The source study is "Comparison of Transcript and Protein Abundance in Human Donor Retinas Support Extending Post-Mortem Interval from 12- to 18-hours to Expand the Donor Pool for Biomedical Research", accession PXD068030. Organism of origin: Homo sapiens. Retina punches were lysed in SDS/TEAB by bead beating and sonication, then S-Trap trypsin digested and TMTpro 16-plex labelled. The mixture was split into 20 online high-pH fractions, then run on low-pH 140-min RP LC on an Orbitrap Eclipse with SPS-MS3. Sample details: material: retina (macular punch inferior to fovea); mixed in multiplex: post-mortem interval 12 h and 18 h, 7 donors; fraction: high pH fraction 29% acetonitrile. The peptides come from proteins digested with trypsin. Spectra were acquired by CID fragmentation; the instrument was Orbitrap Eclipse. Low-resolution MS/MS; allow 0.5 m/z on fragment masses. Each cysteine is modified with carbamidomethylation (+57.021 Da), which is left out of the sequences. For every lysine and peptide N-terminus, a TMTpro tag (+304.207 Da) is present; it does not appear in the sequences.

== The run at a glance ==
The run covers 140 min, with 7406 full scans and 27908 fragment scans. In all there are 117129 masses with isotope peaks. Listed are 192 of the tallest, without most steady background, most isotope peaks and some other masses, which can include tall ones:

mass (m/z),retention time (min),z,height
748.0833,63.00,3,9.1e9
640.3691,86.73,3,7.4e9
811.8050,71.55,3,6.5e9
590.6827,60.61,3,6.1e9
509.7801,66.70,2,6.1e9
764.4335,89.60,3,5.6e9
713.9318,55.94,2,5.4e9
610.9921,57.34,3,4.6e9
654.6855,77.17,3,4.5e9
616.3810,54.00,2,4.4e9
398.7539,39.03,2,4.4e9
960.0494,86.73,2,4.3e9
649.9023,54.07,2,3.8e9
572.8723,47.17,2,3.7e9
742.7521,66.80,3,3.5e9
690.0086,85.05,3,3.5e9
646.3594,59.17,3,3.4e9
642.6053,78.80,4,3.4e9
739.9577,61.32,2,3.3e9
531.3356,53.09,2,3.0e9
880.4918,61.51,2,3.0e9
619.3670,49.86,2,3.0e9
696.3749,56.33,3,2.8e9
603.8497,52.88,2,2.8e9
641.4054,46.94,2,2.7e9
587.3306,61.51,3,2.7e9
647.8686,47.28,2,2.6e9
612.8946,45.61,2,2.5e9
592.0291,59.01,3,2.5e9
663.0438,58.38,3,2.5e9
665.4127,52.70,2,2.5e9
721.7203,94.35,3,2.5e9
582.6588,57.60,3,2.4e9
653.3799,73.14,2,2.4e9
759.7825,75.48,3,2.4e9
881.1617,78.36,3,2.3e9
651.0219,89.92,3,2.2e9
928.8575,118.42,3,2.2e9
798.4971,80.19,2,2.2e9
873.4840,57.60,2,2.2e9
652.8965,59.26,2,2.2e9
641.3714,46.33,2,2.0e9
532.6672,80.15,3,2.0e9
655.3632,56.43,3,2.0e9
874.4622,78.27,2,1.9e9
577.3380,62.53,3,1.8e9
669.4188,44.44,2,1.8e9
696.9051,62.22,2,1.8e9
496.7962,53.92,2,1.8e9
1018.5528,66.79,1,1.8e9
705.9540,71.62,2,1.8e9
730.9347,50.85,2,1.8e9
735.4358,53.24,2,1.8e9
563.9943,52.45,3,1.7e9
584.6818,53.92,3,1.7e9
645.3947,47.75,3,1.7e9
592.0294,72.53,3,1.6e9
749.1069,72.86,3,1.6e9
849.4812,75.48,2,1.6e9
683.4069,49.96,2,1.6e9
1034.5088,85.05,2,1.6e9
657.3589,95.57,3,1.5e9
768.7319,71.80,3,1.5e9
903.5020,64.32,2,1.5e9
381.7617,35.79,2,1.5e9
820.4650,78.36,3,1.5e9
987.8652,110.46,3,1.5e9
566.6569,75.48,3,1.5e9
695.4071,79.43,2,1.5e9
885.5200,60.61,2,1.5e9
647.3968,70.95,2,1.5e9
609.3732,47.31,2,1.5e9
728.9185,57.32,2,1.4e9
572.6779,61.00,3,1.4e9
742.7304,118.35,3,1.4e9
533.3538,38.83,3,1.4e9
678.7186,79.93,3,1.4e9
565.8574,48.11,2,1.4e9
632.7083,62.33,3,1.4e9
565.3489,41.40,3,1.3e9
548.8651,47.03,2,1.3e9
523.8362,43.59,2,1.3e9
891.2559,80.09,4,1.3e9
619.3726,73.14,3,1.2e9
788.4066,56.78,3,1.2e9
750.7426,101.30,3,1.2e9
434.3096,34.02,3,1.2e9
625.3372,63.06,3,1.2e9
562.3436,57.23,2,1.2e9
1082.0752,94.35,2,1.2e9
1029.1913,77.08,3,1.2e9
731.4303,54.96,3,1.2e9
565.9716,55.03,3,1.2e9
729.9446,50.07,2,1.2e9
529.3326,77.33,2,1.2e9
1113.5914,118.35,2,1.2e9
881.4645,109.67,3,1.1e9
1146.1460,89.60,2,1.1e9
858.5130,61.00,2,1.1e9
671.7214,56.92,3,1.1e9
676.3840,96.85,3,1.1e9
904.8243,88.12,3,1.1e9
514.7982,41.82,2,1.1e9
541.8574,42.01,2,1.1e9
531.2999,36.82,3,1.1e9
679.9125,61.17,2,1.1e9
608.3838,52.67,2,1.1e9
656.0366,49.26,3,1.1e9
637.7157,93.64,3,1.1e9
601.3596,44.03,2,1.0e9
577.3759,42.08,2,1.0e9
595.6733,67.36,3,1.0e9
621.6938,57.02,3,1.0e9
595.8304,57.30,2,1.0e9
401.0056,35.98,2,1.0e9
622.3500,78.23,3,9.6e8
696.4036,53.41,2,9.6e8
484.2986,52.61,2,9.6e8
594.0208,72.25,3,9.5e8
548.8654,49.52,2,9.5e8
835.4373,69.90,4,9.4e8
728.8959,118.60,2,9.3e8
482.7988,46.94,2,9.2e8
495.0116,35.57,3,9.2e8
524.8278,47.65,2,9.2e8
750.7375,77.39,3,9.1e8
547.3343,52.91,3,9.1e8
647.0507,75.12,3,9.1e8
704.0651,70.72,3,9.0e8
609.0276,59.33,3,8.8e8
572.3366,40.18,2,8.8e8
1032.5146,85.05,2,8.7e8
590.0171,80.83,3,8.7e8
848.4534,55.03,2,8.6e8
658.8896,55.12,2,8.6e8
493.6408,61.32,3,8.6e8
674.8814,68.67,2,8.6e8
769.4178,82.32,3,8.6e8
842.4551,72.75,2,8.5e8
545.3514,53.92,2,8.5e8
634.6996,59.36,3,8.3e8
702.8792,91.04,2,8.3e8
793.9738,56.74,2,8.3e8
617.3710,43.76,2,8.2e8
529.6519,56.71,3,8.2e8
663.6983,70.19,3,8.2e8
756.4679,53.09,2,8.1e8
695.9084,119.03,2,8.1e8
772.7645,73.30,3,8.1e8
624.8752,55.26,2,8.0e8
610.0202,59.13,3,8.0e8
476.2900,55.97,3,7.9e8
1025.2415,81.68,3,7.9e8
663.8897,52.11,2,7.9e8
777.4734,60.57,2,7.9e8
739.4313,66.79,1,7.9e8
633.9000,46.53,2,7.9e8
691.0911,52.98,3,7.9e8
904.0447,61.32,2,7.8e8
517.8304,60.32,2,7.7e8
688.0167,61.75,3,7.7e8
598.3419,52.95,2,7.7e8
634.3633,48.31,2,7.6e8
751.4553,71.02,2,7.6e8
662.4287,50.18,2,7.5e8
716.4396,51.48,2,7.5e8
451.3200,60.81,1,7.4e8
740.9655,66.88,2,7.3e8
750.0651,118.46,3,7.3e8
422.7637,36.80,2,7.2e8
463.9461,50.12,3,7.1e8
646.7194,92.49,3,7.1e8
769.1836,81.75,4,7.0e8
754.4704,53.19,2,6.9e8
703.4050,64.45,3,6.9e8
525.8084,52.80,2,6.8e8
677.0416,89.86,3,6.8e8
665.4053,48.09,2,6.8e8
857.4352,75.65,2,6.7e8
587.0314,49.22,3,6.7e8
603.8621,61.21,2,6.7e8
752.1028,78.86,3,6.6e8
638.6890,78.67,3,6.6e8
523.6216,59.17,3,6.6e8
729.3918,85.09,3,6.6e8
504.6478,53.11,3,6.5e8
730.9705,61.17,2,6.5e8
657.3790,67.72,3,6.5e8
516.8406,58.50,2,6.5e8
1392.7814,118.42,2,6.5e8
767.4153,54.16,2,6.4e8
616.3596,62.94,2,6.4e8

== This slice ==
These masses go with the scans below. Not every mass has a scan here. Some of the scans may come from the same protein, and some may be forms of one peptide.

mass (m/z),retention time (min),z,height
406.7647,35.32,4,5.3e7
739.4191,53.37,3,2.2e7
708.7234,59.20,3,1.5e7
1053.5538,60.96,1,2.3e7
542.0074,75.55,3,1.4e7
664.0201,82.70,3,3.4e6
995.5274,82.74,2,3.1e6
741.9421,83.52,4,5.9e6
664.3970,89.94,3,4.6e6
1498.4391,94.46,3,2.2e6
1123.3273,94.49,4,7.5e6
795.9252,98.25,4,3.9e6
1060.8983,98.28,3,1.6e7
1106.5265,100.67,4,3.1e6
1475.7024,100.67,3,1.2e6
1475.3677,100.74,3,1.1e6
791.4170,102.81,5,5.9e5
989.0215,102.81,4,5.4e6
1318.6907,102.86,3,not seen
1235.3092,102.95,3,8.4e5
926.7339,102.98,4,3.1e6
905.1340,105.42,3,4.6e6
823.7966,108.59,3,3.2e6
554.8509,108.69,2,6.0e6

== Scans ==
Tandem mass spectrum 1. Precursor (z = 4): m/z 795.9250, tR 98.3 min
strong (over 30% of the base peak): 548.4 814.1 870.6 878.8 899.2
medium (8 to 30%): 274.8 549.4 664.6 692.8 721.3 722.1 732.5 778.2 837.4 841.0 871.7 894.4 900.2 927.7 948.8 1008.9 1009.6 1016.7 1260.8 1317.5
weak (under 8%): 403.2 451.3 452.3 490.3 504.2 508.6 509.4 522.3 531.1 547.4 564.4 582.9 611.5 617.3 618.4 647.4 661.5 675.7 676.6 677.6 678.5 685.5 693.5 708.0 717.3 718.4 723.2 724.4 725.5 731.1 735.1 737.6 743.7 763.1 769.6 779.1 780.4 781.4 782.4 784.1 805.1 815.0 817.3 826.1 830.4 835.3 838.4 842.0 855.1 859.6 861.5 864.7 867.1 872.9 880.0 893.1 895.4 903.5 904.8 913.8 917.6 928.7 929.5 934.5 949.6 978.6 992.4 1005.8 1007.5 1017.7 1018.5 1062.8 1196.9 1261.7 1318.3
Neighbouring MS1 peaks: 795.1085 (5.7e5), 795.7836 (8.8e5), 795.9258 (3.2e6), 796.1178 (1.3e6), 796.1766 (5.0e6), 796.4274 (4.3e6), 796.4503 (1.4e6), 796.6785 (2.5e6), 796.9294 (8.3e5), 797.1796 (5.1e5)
Peak identities: 451.3 is y1+, 548.4 is y2+, 274.8 is y2++, 661.5 is y3+, 732.5 is y4+, 664.6 is y9++, 692.8 is y10++, 721.3 is y11++, 778.2 is y12++, 978.6 is b6+, 814.1 is b11++, 870.6 is b12++, 899.2 is b13++, 927.7 is b14++, 1008.9 is b15++, 1260.8 is b20++, 1317.5 is b21++, 549.4 is y2+ isotope
Suggested sequence: FQGLDLNEELYLGGYPDYGAIPK (0.99)
Source protein: Basement membrane-specific heparan sulfate proteoglycan core protein (HSPG2, P98160)

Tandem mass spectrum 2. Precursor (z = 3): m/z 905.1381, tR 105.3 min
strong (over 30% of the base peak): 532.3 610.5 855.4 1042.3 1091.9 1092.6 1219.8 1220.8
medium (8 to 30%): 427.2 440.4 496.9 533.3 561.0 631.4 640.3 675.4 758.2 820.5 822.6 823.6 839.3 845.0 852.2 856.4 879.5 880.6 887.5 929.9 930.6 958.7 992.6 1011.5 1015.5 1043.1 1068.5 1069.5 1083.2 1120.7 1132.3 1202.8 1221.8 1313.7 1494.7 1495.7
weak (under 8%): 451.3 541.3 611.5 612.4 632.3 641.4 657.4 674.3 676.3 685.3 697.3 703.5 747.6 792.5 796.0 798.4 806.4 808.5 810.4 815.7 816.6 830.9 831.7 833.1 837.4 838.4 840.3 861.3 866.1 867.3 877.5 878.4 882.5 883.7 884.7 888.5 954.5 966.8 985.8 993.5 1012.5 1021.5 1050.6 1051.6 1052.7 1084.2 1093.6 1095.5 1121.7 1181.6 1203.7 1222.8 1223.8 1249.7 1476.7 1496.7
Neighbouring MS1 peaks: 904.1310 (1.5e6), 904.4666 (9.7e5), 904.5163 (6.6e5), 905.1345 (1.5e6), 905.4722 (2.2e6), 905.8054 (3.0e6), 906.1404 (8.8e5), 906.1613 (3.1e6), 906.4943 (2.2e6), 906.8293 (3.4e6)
Peak identities: 685.3 is y5+, 798.4 is y6+, 855.4 is y7+, 954.5 is y8+, 1011.5 is y9+, 1068.5 is y10+, 1181.6 is y11+, 1494.7 is y14+, 675.4 is b4+, 822.6 is b5+, 879.5 is b6+, 440.4 is b6++, 992.6 is b7+, 496.9 is b7++, 1120.7 is b8+, 561.0 is b8++, 1219.8 is b9+, 610.5 is b9++, 823.6 is b13++, 852.2 is b14++, 929.9 is b16++, 958.7 is b17++, 1015.5 is b18++, 1202.8 is b21++, 837.4 is y7-H2O+, 838.4 is y7-NH3+, 1050.6 is y10-H2O+, 1476.7 is y14-H2O+, 657.4 is b4-H2O+, 676.3 is b4+ isotope, 856.4 is y7+ isotope, 1012.5 is y9+ isotope, 1051.6 is y10-H2O+ isotope, 1069.5 is y10+ isotope, 1121.7 is b8+ isotope, 1220.8 is b9+ isotope, 1495.7 is y14+ isotope
Suggested sequence: ELGAFGLQVPSELGGVGLCNTQY (0.90)
Source protein: Very long-chain specific acyl-CoA dehydrogenase, mitochondrial (ACADVL, P49748)

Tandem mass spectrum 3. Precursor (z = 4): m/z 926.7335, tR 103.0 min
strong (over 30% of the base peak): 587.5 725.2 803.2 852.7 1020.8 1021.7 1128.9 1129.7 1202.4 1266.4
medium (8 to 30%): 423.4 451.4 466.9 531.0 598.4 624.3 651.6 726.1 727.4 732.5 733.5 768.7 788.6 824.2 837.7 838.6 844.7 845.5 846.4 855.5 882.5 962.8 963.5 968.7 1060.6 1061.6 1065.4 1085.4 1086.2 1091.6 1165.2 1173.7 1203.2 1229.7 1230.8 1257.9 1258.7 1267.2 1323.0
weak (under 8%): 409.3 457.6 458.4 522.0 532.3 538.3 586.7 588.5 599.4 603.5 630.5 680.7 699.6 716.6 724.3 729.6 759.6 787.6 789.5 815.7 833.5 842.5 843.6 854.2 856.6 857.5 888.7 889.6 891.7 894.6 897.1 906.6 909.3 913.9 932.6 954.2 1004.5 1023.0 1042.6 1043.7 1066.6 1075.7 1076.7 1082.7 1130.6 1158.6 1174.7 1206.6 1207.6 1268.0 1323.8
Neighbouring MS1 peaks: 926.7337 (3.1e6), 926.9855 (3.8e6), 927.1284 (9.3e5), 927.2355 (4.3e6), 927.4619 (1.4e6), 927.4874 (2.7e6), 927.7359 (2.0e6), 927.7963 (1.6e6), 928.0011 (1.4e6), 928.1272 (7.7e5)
Peak identities: 409.3 is y3+, 538.3 is y4+, 724.3 is y5+, 837.7 is y13++, 1020.8 is y17++, 1085.4 is y18++, 1128.9 is y19++, 1266.4 is y21++, 844.7 is y21+++, 1323.0 is y22++, 882.5 is y22+++, 532.3 is b2+, 603.5 is b3+, 732.5 is b4+, 845.5 is b5+, 932.6 is b6+, 1060.6 is b7+, 1173.7 is b8+, 587.5 is b8++, 725.2 is b10++, 1042.6 is b7-H2O+, 1202.4 is y20++ or b19-H2O++, 733.5 is b4+ isotope, 846.4 is b5+ isotope, 1061.6 is b7+ isotope, 1174.7 is b8+ isotope
Suggested sequence: LNAELSQLQFSEPVGIIYNPVEYAWEPHR (0.99)
Source protein: Single-strand selective monofunctional uracil DNA glycosylase (SMUG1, Q53HV7)

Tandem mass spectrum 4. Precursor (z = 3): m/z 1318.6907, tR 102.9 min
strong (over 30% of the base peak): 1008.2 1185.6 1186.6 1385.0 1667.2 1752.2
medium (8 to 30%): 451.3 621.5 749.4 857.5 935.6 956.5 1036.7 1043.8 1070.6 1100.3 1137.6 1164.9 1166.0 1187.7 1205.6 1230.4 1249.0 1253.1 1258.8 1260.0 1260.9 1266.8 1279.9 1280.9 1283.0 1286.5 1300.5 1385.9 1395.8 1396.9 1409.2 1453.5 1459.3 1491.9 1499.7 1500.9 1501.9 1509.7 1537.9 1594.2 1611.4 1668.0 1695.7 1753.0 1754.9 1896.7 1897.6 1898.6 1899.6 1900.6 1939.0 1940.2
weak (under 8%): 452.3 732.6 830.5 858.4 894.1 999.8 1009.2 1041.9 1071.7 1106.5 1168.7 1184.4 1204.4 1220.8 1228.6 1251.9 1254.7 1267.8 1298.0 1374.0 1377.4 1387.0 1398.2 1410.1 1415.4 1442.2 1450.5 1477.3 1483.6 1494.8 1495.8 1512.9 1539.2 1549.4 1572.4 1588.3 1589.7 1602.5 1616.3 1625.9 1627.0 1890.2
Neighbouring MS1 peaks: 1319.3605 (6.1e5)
Peak identities: 451.3 is y1+, 621.5 is y3+, 749.4 is y4+, 935.6 is y5+, 1036.7 is y6+, 1137.6 is y7+, 1266.8 is y8+, 1395.8 is y9+, 1494.8 is y10+, 1625.9 is y11+, 1754.9 is y12+, 1939.0 is y14+, 1300.5 is y17++, 1385.0 is y19++, 1442.2 is y20++, 1499.7 is y21++, 857.5 is b4+, 956.5 is b5+, 1070.6 is b6+, 1185.6 is b7+, 1008.2 is b12++, 1043.8 is b13++, 1100.3 is b14++, 1164.9 is b15++, 1230.4 is b16++, 1279.9 is b17++, 1409.2 is b19++, 1459.3 is b20++, 1509.7 is b21++, 1667.2 is b23++, 1695.7 is b24++, 1752.2 is b25++, 732.6 is y4-NH3+, 1500.9 is b21-H2O++, 1071.7 is b6+ isotope, 1186.6 is b7+ isotope, 1267.8 is y8+ isotope, 1396.9 is y9+ isotope, 1627.0 is y11+ isotope
Suggested sequence: FFEEVNDPAKNDALEMVEETTWQGLK picked at isotope +1 (0.95)
Source protein: Very long-chain specific acyl-CoA dehydrogenase, mitochondrial (ACADVL, P49748)

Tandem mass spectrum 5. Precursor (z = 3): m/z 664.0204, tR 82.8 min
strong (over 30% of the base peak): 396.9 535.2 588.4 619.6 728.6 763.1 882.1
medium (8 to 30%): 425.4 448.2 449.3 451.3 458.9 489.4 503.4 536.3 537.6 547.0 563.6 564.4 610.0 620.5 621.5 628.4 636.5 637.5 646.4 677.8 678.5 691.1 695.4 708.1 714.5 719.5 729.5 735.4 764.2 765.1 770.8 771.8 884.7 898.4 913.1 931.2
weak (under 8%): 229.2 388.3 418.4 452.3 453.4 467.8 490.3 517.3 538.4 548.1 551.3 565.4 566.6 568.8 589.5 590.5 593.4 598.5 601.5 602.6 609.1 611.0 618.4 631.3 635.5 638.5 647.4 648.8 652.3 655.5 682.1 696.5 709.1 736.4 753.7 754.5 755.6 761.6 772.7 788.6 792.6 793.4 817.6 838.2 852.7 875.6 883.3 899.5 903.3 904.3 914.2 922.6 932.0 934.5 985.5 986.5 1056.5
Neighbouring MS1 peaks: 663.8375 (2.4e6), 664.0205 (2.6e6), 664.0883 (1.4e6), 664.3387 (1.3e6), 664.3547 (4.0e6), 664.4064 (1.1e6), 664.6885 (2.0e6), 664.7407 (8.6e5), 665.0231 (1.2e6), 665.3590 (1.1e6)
Peak identities: 448.2 is y4+, 535.2 is y5+, 735.4 is y7+, 898.4 is y8+, 985.5 is y9+, 1056.5 is y10+, 934.5 is b7+, 503.4 is b8++, 547.0 is b9++, 628.4 is b10++, 677.8 is b11++, 728.6 is b12++, 884.7 is b15++, 913.1 is b16++, 619.6 is b10-H2O++, 719.5 is b12-H2O++, 763.1 is b13-H2O++, 489.4 is a2+, 449.3 is y4+ isotope, 536.3 is y5+ isotope, 736.4 is y7+ isotope, 899.5 is y8+ isotope, 986.5 is y9+ isotope
Suggested sequence: VISSGSVASYVTSPQGF (0.90)
Source protein: Basement membrane-specific heparan sulfate proteoglycan core protein (HSPG2, P98160)

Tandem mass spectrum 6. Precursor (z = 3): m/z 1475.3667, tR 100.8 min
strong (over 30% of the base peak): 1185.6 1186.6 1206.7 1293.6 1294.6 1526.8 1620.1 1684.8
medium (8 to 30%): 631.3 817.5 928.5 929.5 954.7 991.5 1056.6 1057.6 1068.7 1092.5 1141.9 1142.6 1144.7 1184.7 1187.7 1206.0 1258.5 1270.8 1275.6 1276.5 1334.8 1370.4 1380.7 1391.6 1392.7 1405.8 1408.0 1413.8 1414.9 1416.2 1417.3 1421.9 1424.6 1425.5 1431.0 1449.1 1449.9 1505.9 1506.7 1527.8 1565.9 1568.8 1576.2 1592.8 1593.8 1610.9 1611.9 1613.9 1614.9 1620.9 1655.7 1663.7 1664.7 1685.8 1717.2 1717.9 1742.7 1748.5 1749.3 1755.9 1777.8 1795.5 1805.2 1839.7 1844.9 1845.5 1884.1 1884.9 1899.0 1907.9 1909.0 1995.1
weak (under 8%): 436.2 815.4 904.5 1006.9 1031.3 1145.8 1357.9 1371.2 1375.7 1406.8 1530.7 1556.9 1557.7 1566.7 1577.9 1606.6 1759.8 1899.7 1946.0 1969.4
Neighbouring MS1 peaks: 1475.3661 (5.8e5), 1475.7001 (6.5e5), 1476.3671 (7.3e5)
Peak identities: 631.3 is y6+, 817.5 is y8+, 904.5 is y9+, 991.5 is y10+, 1092.5 is y11+, 1293.6 is y13+, 1392.7 is y14+, 1592.8 is y16+, 1663.7 is y17+, 1907.9 is y19+, 954.7 is y19++, 1068.7 is y22++, 1141.9 is y23++, 1206.0 is y24++, 1270.8 is y25++, 1334.8 is y26++, 1370.4 is y27++, 1405.8 is y28++, 1449.1 is y29++, 1505.9 is y30++, 1620.1 is y32++, 1748.5 is y34++, 1805.2 is y35++, 436.2 is b1+, 815.4 is b4+, 928.5 is b5+, 1056.6 is b6+, 1185.6 is b7+, 1413.8 is b9+, 1526.8 is b10+, 1613.9 is b11+, 1684.8 is b12+, 1755.9 is b13+, 1884.1 is b14+, 1006.9 is b15++, 1258.5 is b20++, 1380.7 is b22++, 1416.2 is b23++, 1565.9 is b26++, 1717.2 is b29++, 1969.4 is b35++, 1275.6 is y13-H2O+, 1375.7 is y14-NH3+, 1610.9 is y32-H2O++, 1556.9 is b26-H2O++, 929.5 is b5+ isotope, 1057.6 is b6+ isotope, 1186.6 is b7+ isotope, 1294.6 is y13+ isotope, 1414.9 is b9+ isotope, 1527.8 is b10+ isotope, 1593.8 is y16+ isotope, 1614.9 is b11+ isotope, 1664.7 is y17+ isotope, 1685.8 is b12+ isotope, 1884.9 is b14+ isotope, 1909.0 is y19+ isotope
Suggested sequence: MYTDIQEPMLSAAQEQFGGNPFASLVSNTSSGEGSQPSR picked at isotope +1 (0.99)
Source protein: Ubiquilin-1 (UBQLN1, Q9UMX0)

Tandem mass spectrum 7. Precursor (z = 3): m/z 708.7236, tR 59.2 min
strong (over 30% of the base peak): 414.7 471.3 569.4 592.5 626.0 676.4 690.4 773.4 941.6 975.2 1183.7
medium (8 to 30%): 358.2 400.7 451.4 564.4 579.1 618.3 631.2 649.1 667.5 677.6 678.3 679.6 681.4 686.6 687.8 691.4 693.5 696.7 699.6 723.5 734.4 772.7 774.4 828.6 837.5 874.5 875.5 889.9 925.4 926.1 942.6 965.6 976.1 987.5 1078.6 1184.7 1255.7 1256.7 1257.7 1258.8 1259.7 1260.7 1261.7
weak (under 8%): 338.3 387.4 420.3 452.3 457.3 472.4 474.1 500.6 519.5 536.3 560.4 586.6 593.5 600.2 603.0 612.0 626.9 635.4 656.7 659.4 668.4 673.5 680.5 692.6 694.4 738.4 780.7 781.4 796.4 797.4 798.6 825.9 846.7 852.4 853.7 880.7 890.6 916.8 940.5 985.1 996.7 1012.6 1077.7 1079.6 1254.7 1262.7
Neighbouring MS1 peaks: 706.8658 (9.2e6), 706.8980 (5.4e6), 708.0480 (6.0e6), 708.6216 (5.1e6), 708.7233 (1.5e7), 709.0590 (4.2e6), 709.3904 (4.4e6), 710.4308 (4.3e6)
Peak identities: 773.4 is y7+, 874.5 is y8+, 987.5 is y9+, 1183.7 is y11+, 592.5 is y11++, 649.1 is y12++, 358.2 is b4++, 828.6 is b5+, 414.7 is b5++, 941.6 is b6+, 471.3 is b6++, 569.4 is b8++, 626.0 is b9++, 457.3 is y4-NH3+, 667.5 is b10-H2O++, 676.4 is y6+ or b10++, 774.4 is y7+ isotope, 875.5 is y8+ isotope, 942.6 is b6+ isotope, 1184.7 is y11+ isotope
Suggested sequence: HSEGLLPVITPMAGNQR (0.99)
Source protein: Sodium-coupled neutral amino acid transporter 3 (SLC38A3, Q99624)

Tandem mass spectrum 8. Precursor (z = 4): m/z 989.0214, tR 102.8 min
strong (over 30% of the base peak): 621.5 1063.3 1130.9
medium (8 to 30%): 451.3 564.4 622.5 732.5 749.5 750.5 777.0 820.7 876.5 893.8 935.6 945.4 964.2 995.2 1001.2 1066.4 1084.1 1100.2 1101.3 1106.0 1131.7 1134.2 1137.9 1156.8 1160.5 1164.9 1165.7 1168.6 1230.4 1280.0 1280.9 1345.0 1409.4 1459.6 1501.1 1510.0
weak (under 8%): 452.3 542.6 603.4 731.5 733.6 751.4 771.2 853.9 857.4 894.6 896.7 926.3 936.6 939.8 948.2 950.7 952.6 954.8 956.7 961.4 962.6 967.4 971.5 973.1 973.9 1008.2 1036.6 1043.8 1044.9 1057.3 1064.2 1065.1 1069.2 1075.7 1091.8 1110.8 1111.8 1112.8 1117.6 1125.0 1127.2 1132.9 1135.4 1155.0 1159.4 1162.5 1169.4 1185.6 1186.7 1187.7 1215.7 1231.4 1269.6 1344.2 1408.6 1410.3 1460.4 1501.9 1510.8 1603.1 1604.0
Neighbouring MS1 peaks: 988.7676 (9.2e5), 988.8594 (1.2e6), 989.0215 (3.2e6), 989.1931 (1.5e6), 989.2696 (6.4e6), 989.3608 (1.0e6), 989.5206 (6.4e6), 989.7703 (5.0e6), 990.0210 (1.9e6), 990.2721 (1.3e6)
Peak identities: 451.3 is y1+, 564.4 is y2+, 621.5 is y3+, 749.5 is y4+, 935.6 is y5+, 1036.6 is y6+, 857.4 is b4+, 1185.6 is b7+, 893.8 is b10++, 1100.2 is b14++, 1164.9 is b15++, 1230.4 is b16++, 1280.0 is b17++, 1344.2 is b18++, 1459.6 is b20++, 1510.0 is b21++, 603.4 is y3-H2O+, 731.5 is y4-H2O+, 732.5 is y4-NH3+, 1168.6 is b7-NH3+, 622.5 is y3+ isotope, 733.6 is y4-NH3+ isotope, 750.5 is y4+ isotope, 936.6 is y5+ isotope, 1186.7 is b7+ isotope
Suggested sequence: FFEEVNDPAKNDALEMVEETTWQGLK (0.99)
Source protein: Very long-chain specific acyl-CoA dehydrogenase, mitochondrial (ACADVL, P49748)

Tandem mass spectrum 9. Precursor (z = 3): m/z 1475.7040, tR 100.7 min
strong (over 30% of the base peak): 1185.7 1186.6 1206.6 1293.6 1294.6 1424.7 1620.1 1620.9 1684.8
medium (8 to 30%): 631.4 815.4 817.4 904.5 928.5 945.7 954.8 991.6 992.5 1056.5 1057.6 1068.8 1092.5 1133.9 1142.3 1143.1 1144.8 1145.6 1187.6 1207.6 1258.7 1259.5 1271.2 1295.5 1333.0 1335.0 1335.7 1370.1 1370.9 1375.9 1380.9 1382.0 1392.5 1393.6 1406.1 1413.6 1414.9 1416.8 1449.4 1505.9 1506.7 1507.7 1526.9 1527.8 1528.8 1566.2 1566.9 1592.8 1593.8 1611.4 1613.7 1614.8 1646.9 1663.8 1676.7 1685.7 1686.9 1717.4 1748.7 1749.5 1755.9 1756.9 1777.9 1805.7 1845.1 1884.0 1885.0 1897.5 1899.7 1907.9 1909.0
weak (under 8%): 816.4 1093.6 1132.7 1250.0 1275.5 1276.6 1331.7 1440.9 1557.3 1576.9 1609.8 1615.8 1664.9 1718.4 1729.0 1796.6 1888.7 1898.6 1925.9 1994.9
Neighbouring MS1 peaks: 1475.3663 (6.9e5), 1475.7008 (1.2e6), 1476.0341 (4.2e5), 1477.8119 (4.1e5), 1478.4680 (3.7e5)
Peak identities: 631.4 is y6+, 817.4 is y8+, 904.5 is y9+, 991.6 is y10+, 1092.5 is y11+, 1206.6 is y12+, 1293.6 is y13+, 1392.5 is y14+, 1592.8 is y16+, 1663.8 is y17+, 1907.9 is y19+, 954.8 is y19++, 1271.2 is y25++, 1370.9 is y27++, 1406.1 is y28++, 1620.1 is y32++, 1748.7 is y34++, 1805.7 is y35++, 815.4 is b4+, 928.5 is b5+, 1056.5 is b6+, 1185.7 is b7+, 1413.6 is b9+, 1526.9 is b10+, 1755.9 is b13+, 1884.0 is b14+, 1416.8 is b23++, 1609.8 is b27++, 1717.4 is b29++, 1897.5 is b33++, 1925.9 is b34++, 945.7 is y19-H2O++, 1440.9 is y29-H2O++, 1611.4 is y32-H2O++, 1250.0 is b20-H2O++, 1557.3 is b26-H2O++, 1888.7 is b33-H2O++, 1684.8 is y33++ or b12+, 816.4 is b4+ isotope, 992.5 is y10+ isotope, 1057.6 is b6+ isotope, 1093.6 is y11+ isotope, 1186.6 is b7+ isotope, 1207.6 is y12+ isotope, 1294.6 is y13+ isotope, 1393.6 is y14+ isotope, 1527.8 is b10+ isotope, 1593.8 is y16+ isotope, 1664.9 is y17+ isotope, 1756.9 is b13+ isotope, 1885.0 is b14+ isotope, 1909.0 is y19+ isotope
Suggested sequence: MYTDIQEPMLSAAQEQFGGN(deam)PFASLVSNTSSGEGSQPSR picked at isotope +1 (0.50); alternatively MYTDIQEPMLSAAQEQFGGNPFASLVSN(deam)TSSGEGSQPSR picked at isotope +1 (0.20); alternatively MYTDIQEPMLSAAQEQ(deam)FGGNPFASLVSNTSSGEGSQPSR picked at isotope +1 (0.10); alternatively MYTDIQEPMLSAAQ(deam)EQFGGNPFASLVSNTSSGEGSQPSR picked at isotope +1 (0.05)
Source protein: Ubiquilin-1 (UBQLN1, Q9UMX0)

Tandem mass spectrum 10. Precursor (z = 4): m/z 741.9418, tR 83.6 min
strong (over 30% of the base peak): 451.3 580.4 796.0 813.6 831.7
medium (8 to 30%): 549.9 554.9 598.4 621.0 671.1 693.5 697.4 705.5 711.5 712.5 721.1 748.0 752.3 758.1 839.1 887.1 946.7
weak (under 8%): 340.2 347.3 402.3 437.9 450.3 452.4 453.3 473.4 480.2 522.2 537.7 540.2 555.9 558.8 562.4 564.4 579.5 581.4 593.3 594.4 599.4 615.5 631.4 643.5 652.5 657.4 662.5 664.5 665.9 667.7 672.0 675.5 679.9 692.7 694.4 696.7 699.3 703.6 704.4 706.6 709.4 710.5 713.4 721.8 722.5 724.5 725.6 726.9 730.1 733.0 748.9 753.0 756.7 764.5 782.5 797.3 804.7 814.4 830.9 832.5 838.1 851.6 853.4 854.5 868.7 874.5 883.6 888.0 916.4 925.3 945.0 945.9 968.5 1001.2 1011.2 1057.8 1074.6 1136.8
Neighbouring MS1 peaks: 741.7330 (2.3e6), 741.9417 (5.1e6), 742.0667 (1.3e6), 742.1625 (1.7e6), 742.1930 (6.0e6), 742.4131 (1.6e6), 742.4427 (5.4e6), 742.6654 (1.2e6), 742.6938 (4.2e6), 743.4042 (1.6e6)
Peak identities: 451.3 is y1+, 580.4 is y2+, 693.5 is y3+, 764.5 is y4+, 851.6 is y5+, 704.4 is b5+, 831.7 is b11++, 946.7 is y6-H2O+, 452.4 is y1+ isotope, 581.4 is y2+ isotope, 694.4 is y3+ isotope
Suggested sequence: AAGAEPDSILKPELLSAIEK (0.99)
Source protein: UBX domain-containing protein 6 (UBXN6, Q9BZV1)

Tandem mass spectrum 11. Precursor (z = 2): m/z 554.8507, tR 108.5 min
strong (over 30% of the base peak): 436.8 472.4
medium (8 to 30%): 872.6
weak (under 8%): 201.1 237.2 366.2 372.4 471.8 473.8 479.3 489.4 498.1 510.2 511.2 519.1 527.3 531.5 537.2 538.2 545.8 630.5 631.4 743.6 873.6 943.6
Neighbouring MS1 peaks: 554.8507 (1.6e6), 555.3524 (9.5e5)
Peak identities: 237.2 is y2+, 366.2 is y3+, 479.3 is y4+, 630.5 is b3+, 743.6 is b4+, 872.6 is b5+, 943.6 is b6+, 545.8 is prec-H2O++, 631.4 is b3+ isotope, 873.6 is b5+ isotope
Suggested sequence: LLVLEAF (0.90)
Source protein: Maleylacetoacetate isomerase (GSTZ1, O43708)

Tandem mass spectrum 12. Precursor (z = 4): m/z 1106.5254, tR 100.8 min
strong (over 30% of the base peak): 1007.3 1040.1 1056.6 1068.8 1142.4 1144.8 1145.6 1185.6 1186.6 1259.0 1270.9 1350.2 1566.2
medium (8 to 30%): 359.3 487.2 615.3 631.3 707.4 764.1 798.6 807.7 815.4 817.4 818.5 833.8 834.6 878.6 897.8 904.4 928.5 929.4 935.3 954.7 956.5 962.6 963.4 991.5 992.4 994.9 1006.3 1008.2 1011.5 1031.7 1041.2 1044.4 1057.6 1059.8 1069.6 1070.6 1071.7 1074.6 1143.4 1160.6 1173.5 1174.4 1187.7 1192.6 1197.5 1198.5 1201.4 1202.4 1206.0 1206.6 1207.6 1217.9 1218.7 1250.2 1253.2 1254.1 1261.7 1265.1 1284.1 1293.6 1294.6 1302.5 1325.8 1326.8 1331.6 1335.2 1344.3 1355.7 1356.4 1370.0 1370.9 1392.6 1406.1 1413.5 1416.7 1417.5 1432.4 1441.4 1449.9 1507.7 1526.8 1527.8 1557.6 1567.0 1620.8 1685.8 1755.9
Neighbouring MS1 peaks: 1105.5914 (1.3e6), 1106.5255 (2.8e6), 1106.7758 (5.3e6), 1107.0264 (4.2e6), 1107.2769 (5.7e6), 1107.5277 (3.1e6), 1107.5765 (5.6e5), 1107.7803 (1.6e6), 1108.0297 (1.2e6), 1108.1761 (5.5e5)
Peak identities: 359.3 is y3+, 487.2 is y4+, 631.3 is y6+, 817.4 is y8+, 904.4 is y9+, 991.5 is y10+, 1206.6 is y12+, 1293.6 is y13+, 1392.6 is y14+, 954.7 is y19++, 1011.5 is y20++, 1040.1 is y21++, 1068.8 is y22++, 1142.4 is y23++, 1270.9 is y25++, 815.4 is b4+, 928.5 is b5+, 1056.6 is b6+, 1185.6 is b7+, 1526.8 is b10+, 1755.9 is b13+, 1007.3 is b15++, 1144.8 is b17++, 1259.0 is b20++, 1566.2 is b26++, 1192.6 is b19-H2O++, 818.5 is y8+ isotope, 929.4 is b5+ isotope, 992.4 is y10+ isotope, 1057.6 is b6+ isotope, 1186.6 is b7+ isotope, 1207.6 is y12+ isotope, 1294.6 is y13+ isotope, 1527.8 is b10+ isotope
Suggested sequence: MYTDIQEPMLSAAQEQFGGNPFASLVSNTSSGEGSQPSR (0.99)
Source protein: Ubiquilin-1 (UBQLN1, Q9UMX0)

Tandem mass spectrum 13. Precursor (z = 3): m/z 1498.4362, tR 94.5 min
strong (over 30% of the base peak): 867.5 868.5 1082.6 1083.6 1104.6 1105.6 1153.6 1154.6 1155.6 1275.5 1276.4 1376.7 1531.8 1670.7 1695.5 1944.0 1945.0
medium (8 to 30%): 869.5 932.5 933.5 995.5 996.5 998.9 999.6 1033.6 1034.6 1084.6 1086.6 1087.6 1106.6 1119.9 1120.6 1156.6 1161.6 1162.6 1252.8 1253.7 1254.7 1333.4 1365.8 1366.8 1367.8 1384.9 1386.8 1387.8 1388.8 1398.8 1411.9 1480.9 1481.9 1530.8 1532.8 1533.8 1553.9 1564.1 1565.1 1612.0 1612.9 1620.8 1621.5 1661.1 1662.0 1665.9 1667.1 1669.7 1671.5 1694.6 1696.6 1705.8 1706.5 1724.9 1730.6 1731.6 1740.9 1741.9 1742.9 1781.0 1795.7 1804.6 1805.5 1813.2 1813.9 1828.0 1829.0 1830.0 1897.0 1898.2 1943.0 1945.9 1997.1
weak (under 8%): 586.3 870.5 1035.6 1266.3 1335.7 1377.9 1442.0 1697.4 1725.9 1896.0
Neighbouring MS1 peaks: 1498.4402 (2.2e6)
Peak identities: 586.3 is y5+, 867.5 is y8+, 995.5 is y9+, 1082.6 is y10+, 1153.6 is y11+, 1252.8 is y12+, 1365.8 is y13+, 1724.9 is y16+, 1896.0 is y18+, 1997.1 is y19+, 1119.9 is y21++, 1275.5 is y24++, 1665.9 is y32++, 1694.6 is y33++, 932.5 is b5+, 1033.6 is b6+, 1104.6 is b7+, 1161.6 is b8+, 1386.8 is b10+, 1530.8 is b12+, 1740.9 is b14+, 1828.0 is b15+, 1943.0 is b16+, 1442.0 is b25++, 1564.1 is b27++, 1813.2 is b32++, 1266.3 is y24-H2O++, 1086.6 is b7-H2O+, 1661.1 is b29-H2O++, 933.5 is b5+ isotope, 996.5 is y9+ isotope, 1034.6 is b6+ isotope, 1087.6 is b7-H2O+ isotope, 1154.6 is y11+ isotope, 1725.9 is y16+ isotope
Suggested sequence: YTLSYTAGPQGSPLSDPDVQITGNN(deam)IMLVASQPALQGPER picked at isotope +2 (0.55); alternatively YTLSYTAGPQGSPLSDPDVQITGN(deam)NIMLVASQPALQGPER picked at isotope +2 (0.25)
Source protein: Basement membrane-specific heparan sulfate proteoglycan core protein (HSPG2, P98160), if the peptide is right

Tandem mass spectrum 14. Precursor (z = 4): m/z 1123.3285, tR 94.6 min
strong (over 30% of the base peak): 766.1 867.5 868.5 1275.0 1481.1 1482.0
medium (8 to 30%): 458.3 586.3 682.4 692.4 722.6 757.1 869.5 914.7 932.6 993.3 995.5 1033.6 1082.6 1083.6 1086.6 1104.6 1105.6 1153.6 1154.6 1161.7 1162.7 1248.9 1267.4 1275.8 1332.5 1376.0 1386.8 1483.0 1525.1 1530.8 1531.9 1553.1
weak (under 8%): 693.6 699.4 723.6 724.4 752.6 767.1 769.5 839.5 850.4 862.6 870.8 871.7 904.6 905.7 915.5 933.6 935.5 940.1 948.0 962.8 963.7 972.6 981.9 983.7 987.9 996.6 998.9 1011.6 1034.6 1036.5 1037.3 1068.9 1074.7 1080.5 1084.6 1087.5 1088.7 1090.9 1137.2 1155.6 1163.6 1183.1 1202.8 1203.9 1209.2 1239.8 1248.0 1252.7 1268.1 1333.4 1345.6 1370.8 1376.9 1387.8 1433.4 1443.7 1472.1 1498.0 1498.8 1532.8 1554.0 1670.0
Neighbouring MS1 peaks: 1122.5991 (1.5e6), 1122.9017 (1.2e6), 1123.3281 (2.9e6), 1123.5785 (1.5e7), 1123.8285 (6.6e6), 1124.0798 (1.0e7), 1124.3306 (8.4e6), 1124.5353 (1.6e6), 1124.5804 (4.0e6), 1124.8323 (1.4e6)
Peak identities: 458.3 is y4+, 586.3 is y5+, 699.4 is y6+, 867.5 is y8+, 995.5 is y9+, 1082.6 is y10+, 1153.6 is y11+, 1252.7 is y12+, 948.0 is y18++, 1275.0 is y24++, 1332.5 is y25++, 1376.0 is y26++, 1481.1 is y28++, 1553.1 is y30++, 682.4 is b3+, 769.5 is b4+, 932.6 is b5+, 1033.6 is b6+, 1104.6 is b7+, 1161.7 is b8+, 1386.8 is b10+, 1443.7 is b11+, 722.6 is b11++, 1530.8 is b12+, 766.1 is b12++, 1086.6 is b7-H2O+, 904.6 is a5+, 914.7 is b15++ or b5-H2O+, 868.5 is y8+ isotope, 933.6 is b5+ isotope, 996.6 is y9+ isotope, 1034.6 is b6+ isotope, 1083.6 is y10+ isotope, 1087.5 is b7-H2O+ isotope, 1105.6 is b7+ isotope, 1154.6 is y11+ isotope, 1162.7 is b8+ isotope, 1387.8 is b10+ isotope, 1531.9 is b12+ isotope
Suggested sequence: YTLSYTAGPQGSPLSDPDVQITGNNIMLVASQPALQGPER (0.99)
Source protein: Basement membrane-specific heparan sulfate proteoglycan core protein (HSPG2, P98160)

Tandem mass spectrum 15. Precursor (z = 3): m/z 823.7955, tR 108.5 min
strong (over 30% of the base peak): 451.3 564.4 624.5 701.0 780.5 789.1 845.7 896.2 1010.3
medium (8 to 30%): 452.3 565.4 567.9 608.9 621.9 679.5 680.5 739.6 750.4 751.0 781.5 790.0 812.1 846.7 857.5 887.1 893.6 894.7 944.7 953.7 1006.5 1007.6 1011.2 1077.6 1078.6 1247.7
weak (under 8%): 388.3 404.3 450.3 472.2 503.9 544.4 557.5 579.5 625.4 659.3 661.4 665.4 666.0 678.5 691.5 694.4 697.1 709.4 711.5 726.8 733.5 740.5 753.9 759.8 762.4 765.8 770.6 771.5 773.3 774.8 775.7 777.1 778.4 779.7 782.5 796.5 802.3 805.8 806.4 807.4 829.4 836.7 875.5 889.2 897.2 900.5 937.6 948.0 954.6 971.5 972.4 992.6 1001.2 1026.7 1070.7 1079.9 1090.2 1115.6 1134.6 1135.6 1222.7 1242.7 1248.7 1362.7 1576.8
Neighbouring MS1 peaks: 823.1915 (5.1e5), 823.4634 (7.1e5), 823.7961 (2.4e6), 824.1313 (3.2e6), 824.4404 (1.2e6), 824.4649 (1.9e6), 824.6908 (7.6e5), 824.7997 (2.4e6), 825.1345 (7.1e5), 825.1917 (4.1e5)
Peak identities: 451.3 is y1+, 564.4 is y2+, 679.5 is y3+, 780.5 is y4+, 893.6 is y5+, 992.6 is y6+, 1222.7 is y8+, 697.1 is y10++, 404.3 is b1+, 691.5 is b3+, 778.4 is b4+, 1006.5 is b6+, 1077.6 is b7+, 1134.6 is b8+, 567.9 is b8++, 1247.7 is b9+, 624.5 is b9++, 1362.7 is b10+, 739.6 is b11++, 1576.8 is b12+, 845.7 is b13++, 896.2 is b14++, 953.7 is b15++, 1010.3 is b16++, 661.4 is y3-H2O+, 762.4 is y4-H2O+, 887.1 is b14-H2O++, 944.7 is b15-H2O++, 750.4 is a4+, 789.1 is y12++ or b12++, 452.3 is y1+ isotope, 565.4 is y2+ isotope, 680.5 is y3+ isotope, 781.5 is y4+ isotope, 894.7 is y5+ isotope, 1007.6 is b6+ isotope, 1078.6 is b7+ isotope, 1135.6 is b8+ isotope, 1248.7 is b9+ isotope
Suggested sequence: VTWSDIAGLDDVITDLK (0.99)
Source protein: Outer mitochondrial transmembrane helix translocase (ATAD1, Q8NBU5)

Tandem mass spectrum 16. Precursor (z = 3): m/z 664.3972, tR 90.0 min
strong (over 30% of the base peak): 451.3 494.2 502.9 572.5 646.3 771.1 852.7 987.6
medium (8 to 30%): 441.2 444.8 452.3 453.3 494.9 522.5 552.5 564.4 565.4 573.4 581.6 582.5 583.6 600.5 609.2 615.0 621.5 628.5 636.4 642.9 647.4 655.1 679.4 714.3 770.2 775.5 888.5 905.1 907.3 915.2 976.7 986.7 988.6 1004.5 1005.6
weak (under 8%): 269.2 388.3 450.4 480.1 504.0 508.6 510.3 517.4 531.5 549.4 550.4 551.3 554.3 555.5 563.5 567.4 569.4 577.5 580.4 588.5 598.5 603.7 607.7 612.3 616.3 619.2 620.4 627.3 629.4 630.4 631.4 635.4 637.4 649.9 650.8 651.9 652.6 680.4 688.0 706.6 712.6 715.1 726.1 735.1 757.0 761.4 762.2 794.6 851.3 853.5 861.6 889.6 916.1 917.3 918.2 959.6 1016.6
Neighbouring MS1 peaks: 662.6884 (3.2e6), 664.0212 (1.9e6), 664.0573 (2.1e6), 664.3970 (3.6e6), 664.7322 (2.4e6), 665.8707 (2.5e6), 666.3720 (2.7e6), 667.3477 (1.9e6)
Peak identities: 451.3 is y1+, 564.4 is y2+, 679.4 is y3+, 1004.5 is y6+, 502.9 is y6++, 552.5 is y7++, 609.2 is y8++, 775.5 is b4+, 888.5 is b5+, 987.6 is b6+, 494.2 is b6++, 771.1 is b11++, 452.3 is y1+ isotope, 680.4 is y3+ isotope, 988.6 is b6+ isotope, 1005.6 is y6+ isotope
Suggested sequence: LEPMIVPDLDLK (0.99)
Source protein: SEC23-interacting protein (SEC23IP, Q9Y6Y8)

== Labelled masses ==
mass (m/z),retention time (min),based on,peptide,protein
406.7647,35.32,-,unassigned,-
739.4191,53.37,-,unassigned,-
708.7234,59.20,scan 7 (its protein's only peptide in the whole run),HSEGLLPVITPMAGNQR,SLC38A3 (rests on one peptide)
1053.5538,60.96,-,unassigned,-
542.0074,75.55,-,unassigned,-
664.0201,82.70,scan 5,VISSGSVASYVTSPQGF,HSPG2
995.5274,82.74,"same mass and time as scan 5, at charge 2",VISSGSVASYVTSPQGF,HSPG2
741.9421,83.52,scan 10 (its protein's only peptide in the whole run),AAGAEPDSILKPELLSAIEK,UBXN6 (rests on one peptide)
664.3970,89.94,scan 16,LEPMIVPDLDLK,SEC23IP
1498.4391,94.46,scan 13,YTLSYTAGPQGSPLSDPDVQITGNN(deam)IMLVASQPALQGPER picked at isotope +2 (uncertain),"HSPG2, if the peptide is right"
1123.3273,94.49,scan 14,YTLSYTAGPQGSPLSDPDVQITGNNIMLVASQPALQGPER,HSPG2
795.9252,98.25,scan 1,FQGLDLNEELYLGGYPDYGAIPK,HSPG2
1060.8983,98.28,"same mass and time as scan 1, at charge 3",FQGLDLNEELYLGGYPDYGAIPK,HSPG2
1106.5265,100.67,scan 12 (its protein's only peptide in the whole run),MYTDIQEPMLSAAQEQFGGNPFASLVSNTSSGEGSQPSR,UBQLN1 (rests on one peptide)
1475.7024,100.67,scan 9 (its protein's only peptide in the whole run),MYTDIQEPMLSAAQEQFGGN(deam)PFASLVSNTSSGEGSQPSR picked at isotope +1 (uncertain),UBQLN1 (rests on one peptide)
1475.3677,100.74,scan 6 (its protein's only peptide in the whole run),MYTDIQEPMLSAAQEQFGGNPFASLVSNTSSGEGSQPSR picked at isotope +1,UBQLN1 (rests on one peptide)
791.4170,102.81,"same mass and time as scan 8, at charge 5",FFEEVNDPAKNDALEMVEETTWQGLK,ACADVL
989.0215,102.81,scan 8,FFEEVNDPAKNDALEMVEETTWQGLK,ACADVL
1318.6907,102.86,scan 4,FFEEVNDPAKNDALEMVEETTWQGLK picked at isotope +1,ACADVL
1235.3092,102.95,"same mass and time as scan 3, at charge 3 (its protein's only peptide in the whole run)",LNAELSQLQFSEPVGIIYNPVEYAWEPHR,SMUG1 (rests on one peptide)
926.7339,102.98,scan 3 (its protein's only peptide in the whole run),LNAELSQLQFSEPVGIIYNPVEYAWEPHR,SMUG1 (rests on one peptide)
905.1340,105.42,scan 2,ELGAFGLQVPSELGGVGLCNTQY,ACADVL
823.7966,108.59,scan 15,VTWSDIAGLDDVITDLK,ATAD1
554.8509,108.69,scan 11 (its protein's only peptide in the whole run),LLVLEAF,GSTZ1 (rests on one peptide)

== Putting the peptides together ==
- Scans 1, 5 and 14: 3 peptides of Basement membrane-specific heparan sulfate proteoglycan core protein (HSPG2, P98160). These scans cover residues 168-184, 1417-1456 and 3787-3809 of its 4391 residues. Scan 13 may belong here too.
- Scans 2, 4 and 8: 2 peptides of Very long-chain specific acyl-CoA dehydrogenase, mitochondrial (ACADVL, P49748). These scans cover residues 112-160 of its 655 residues.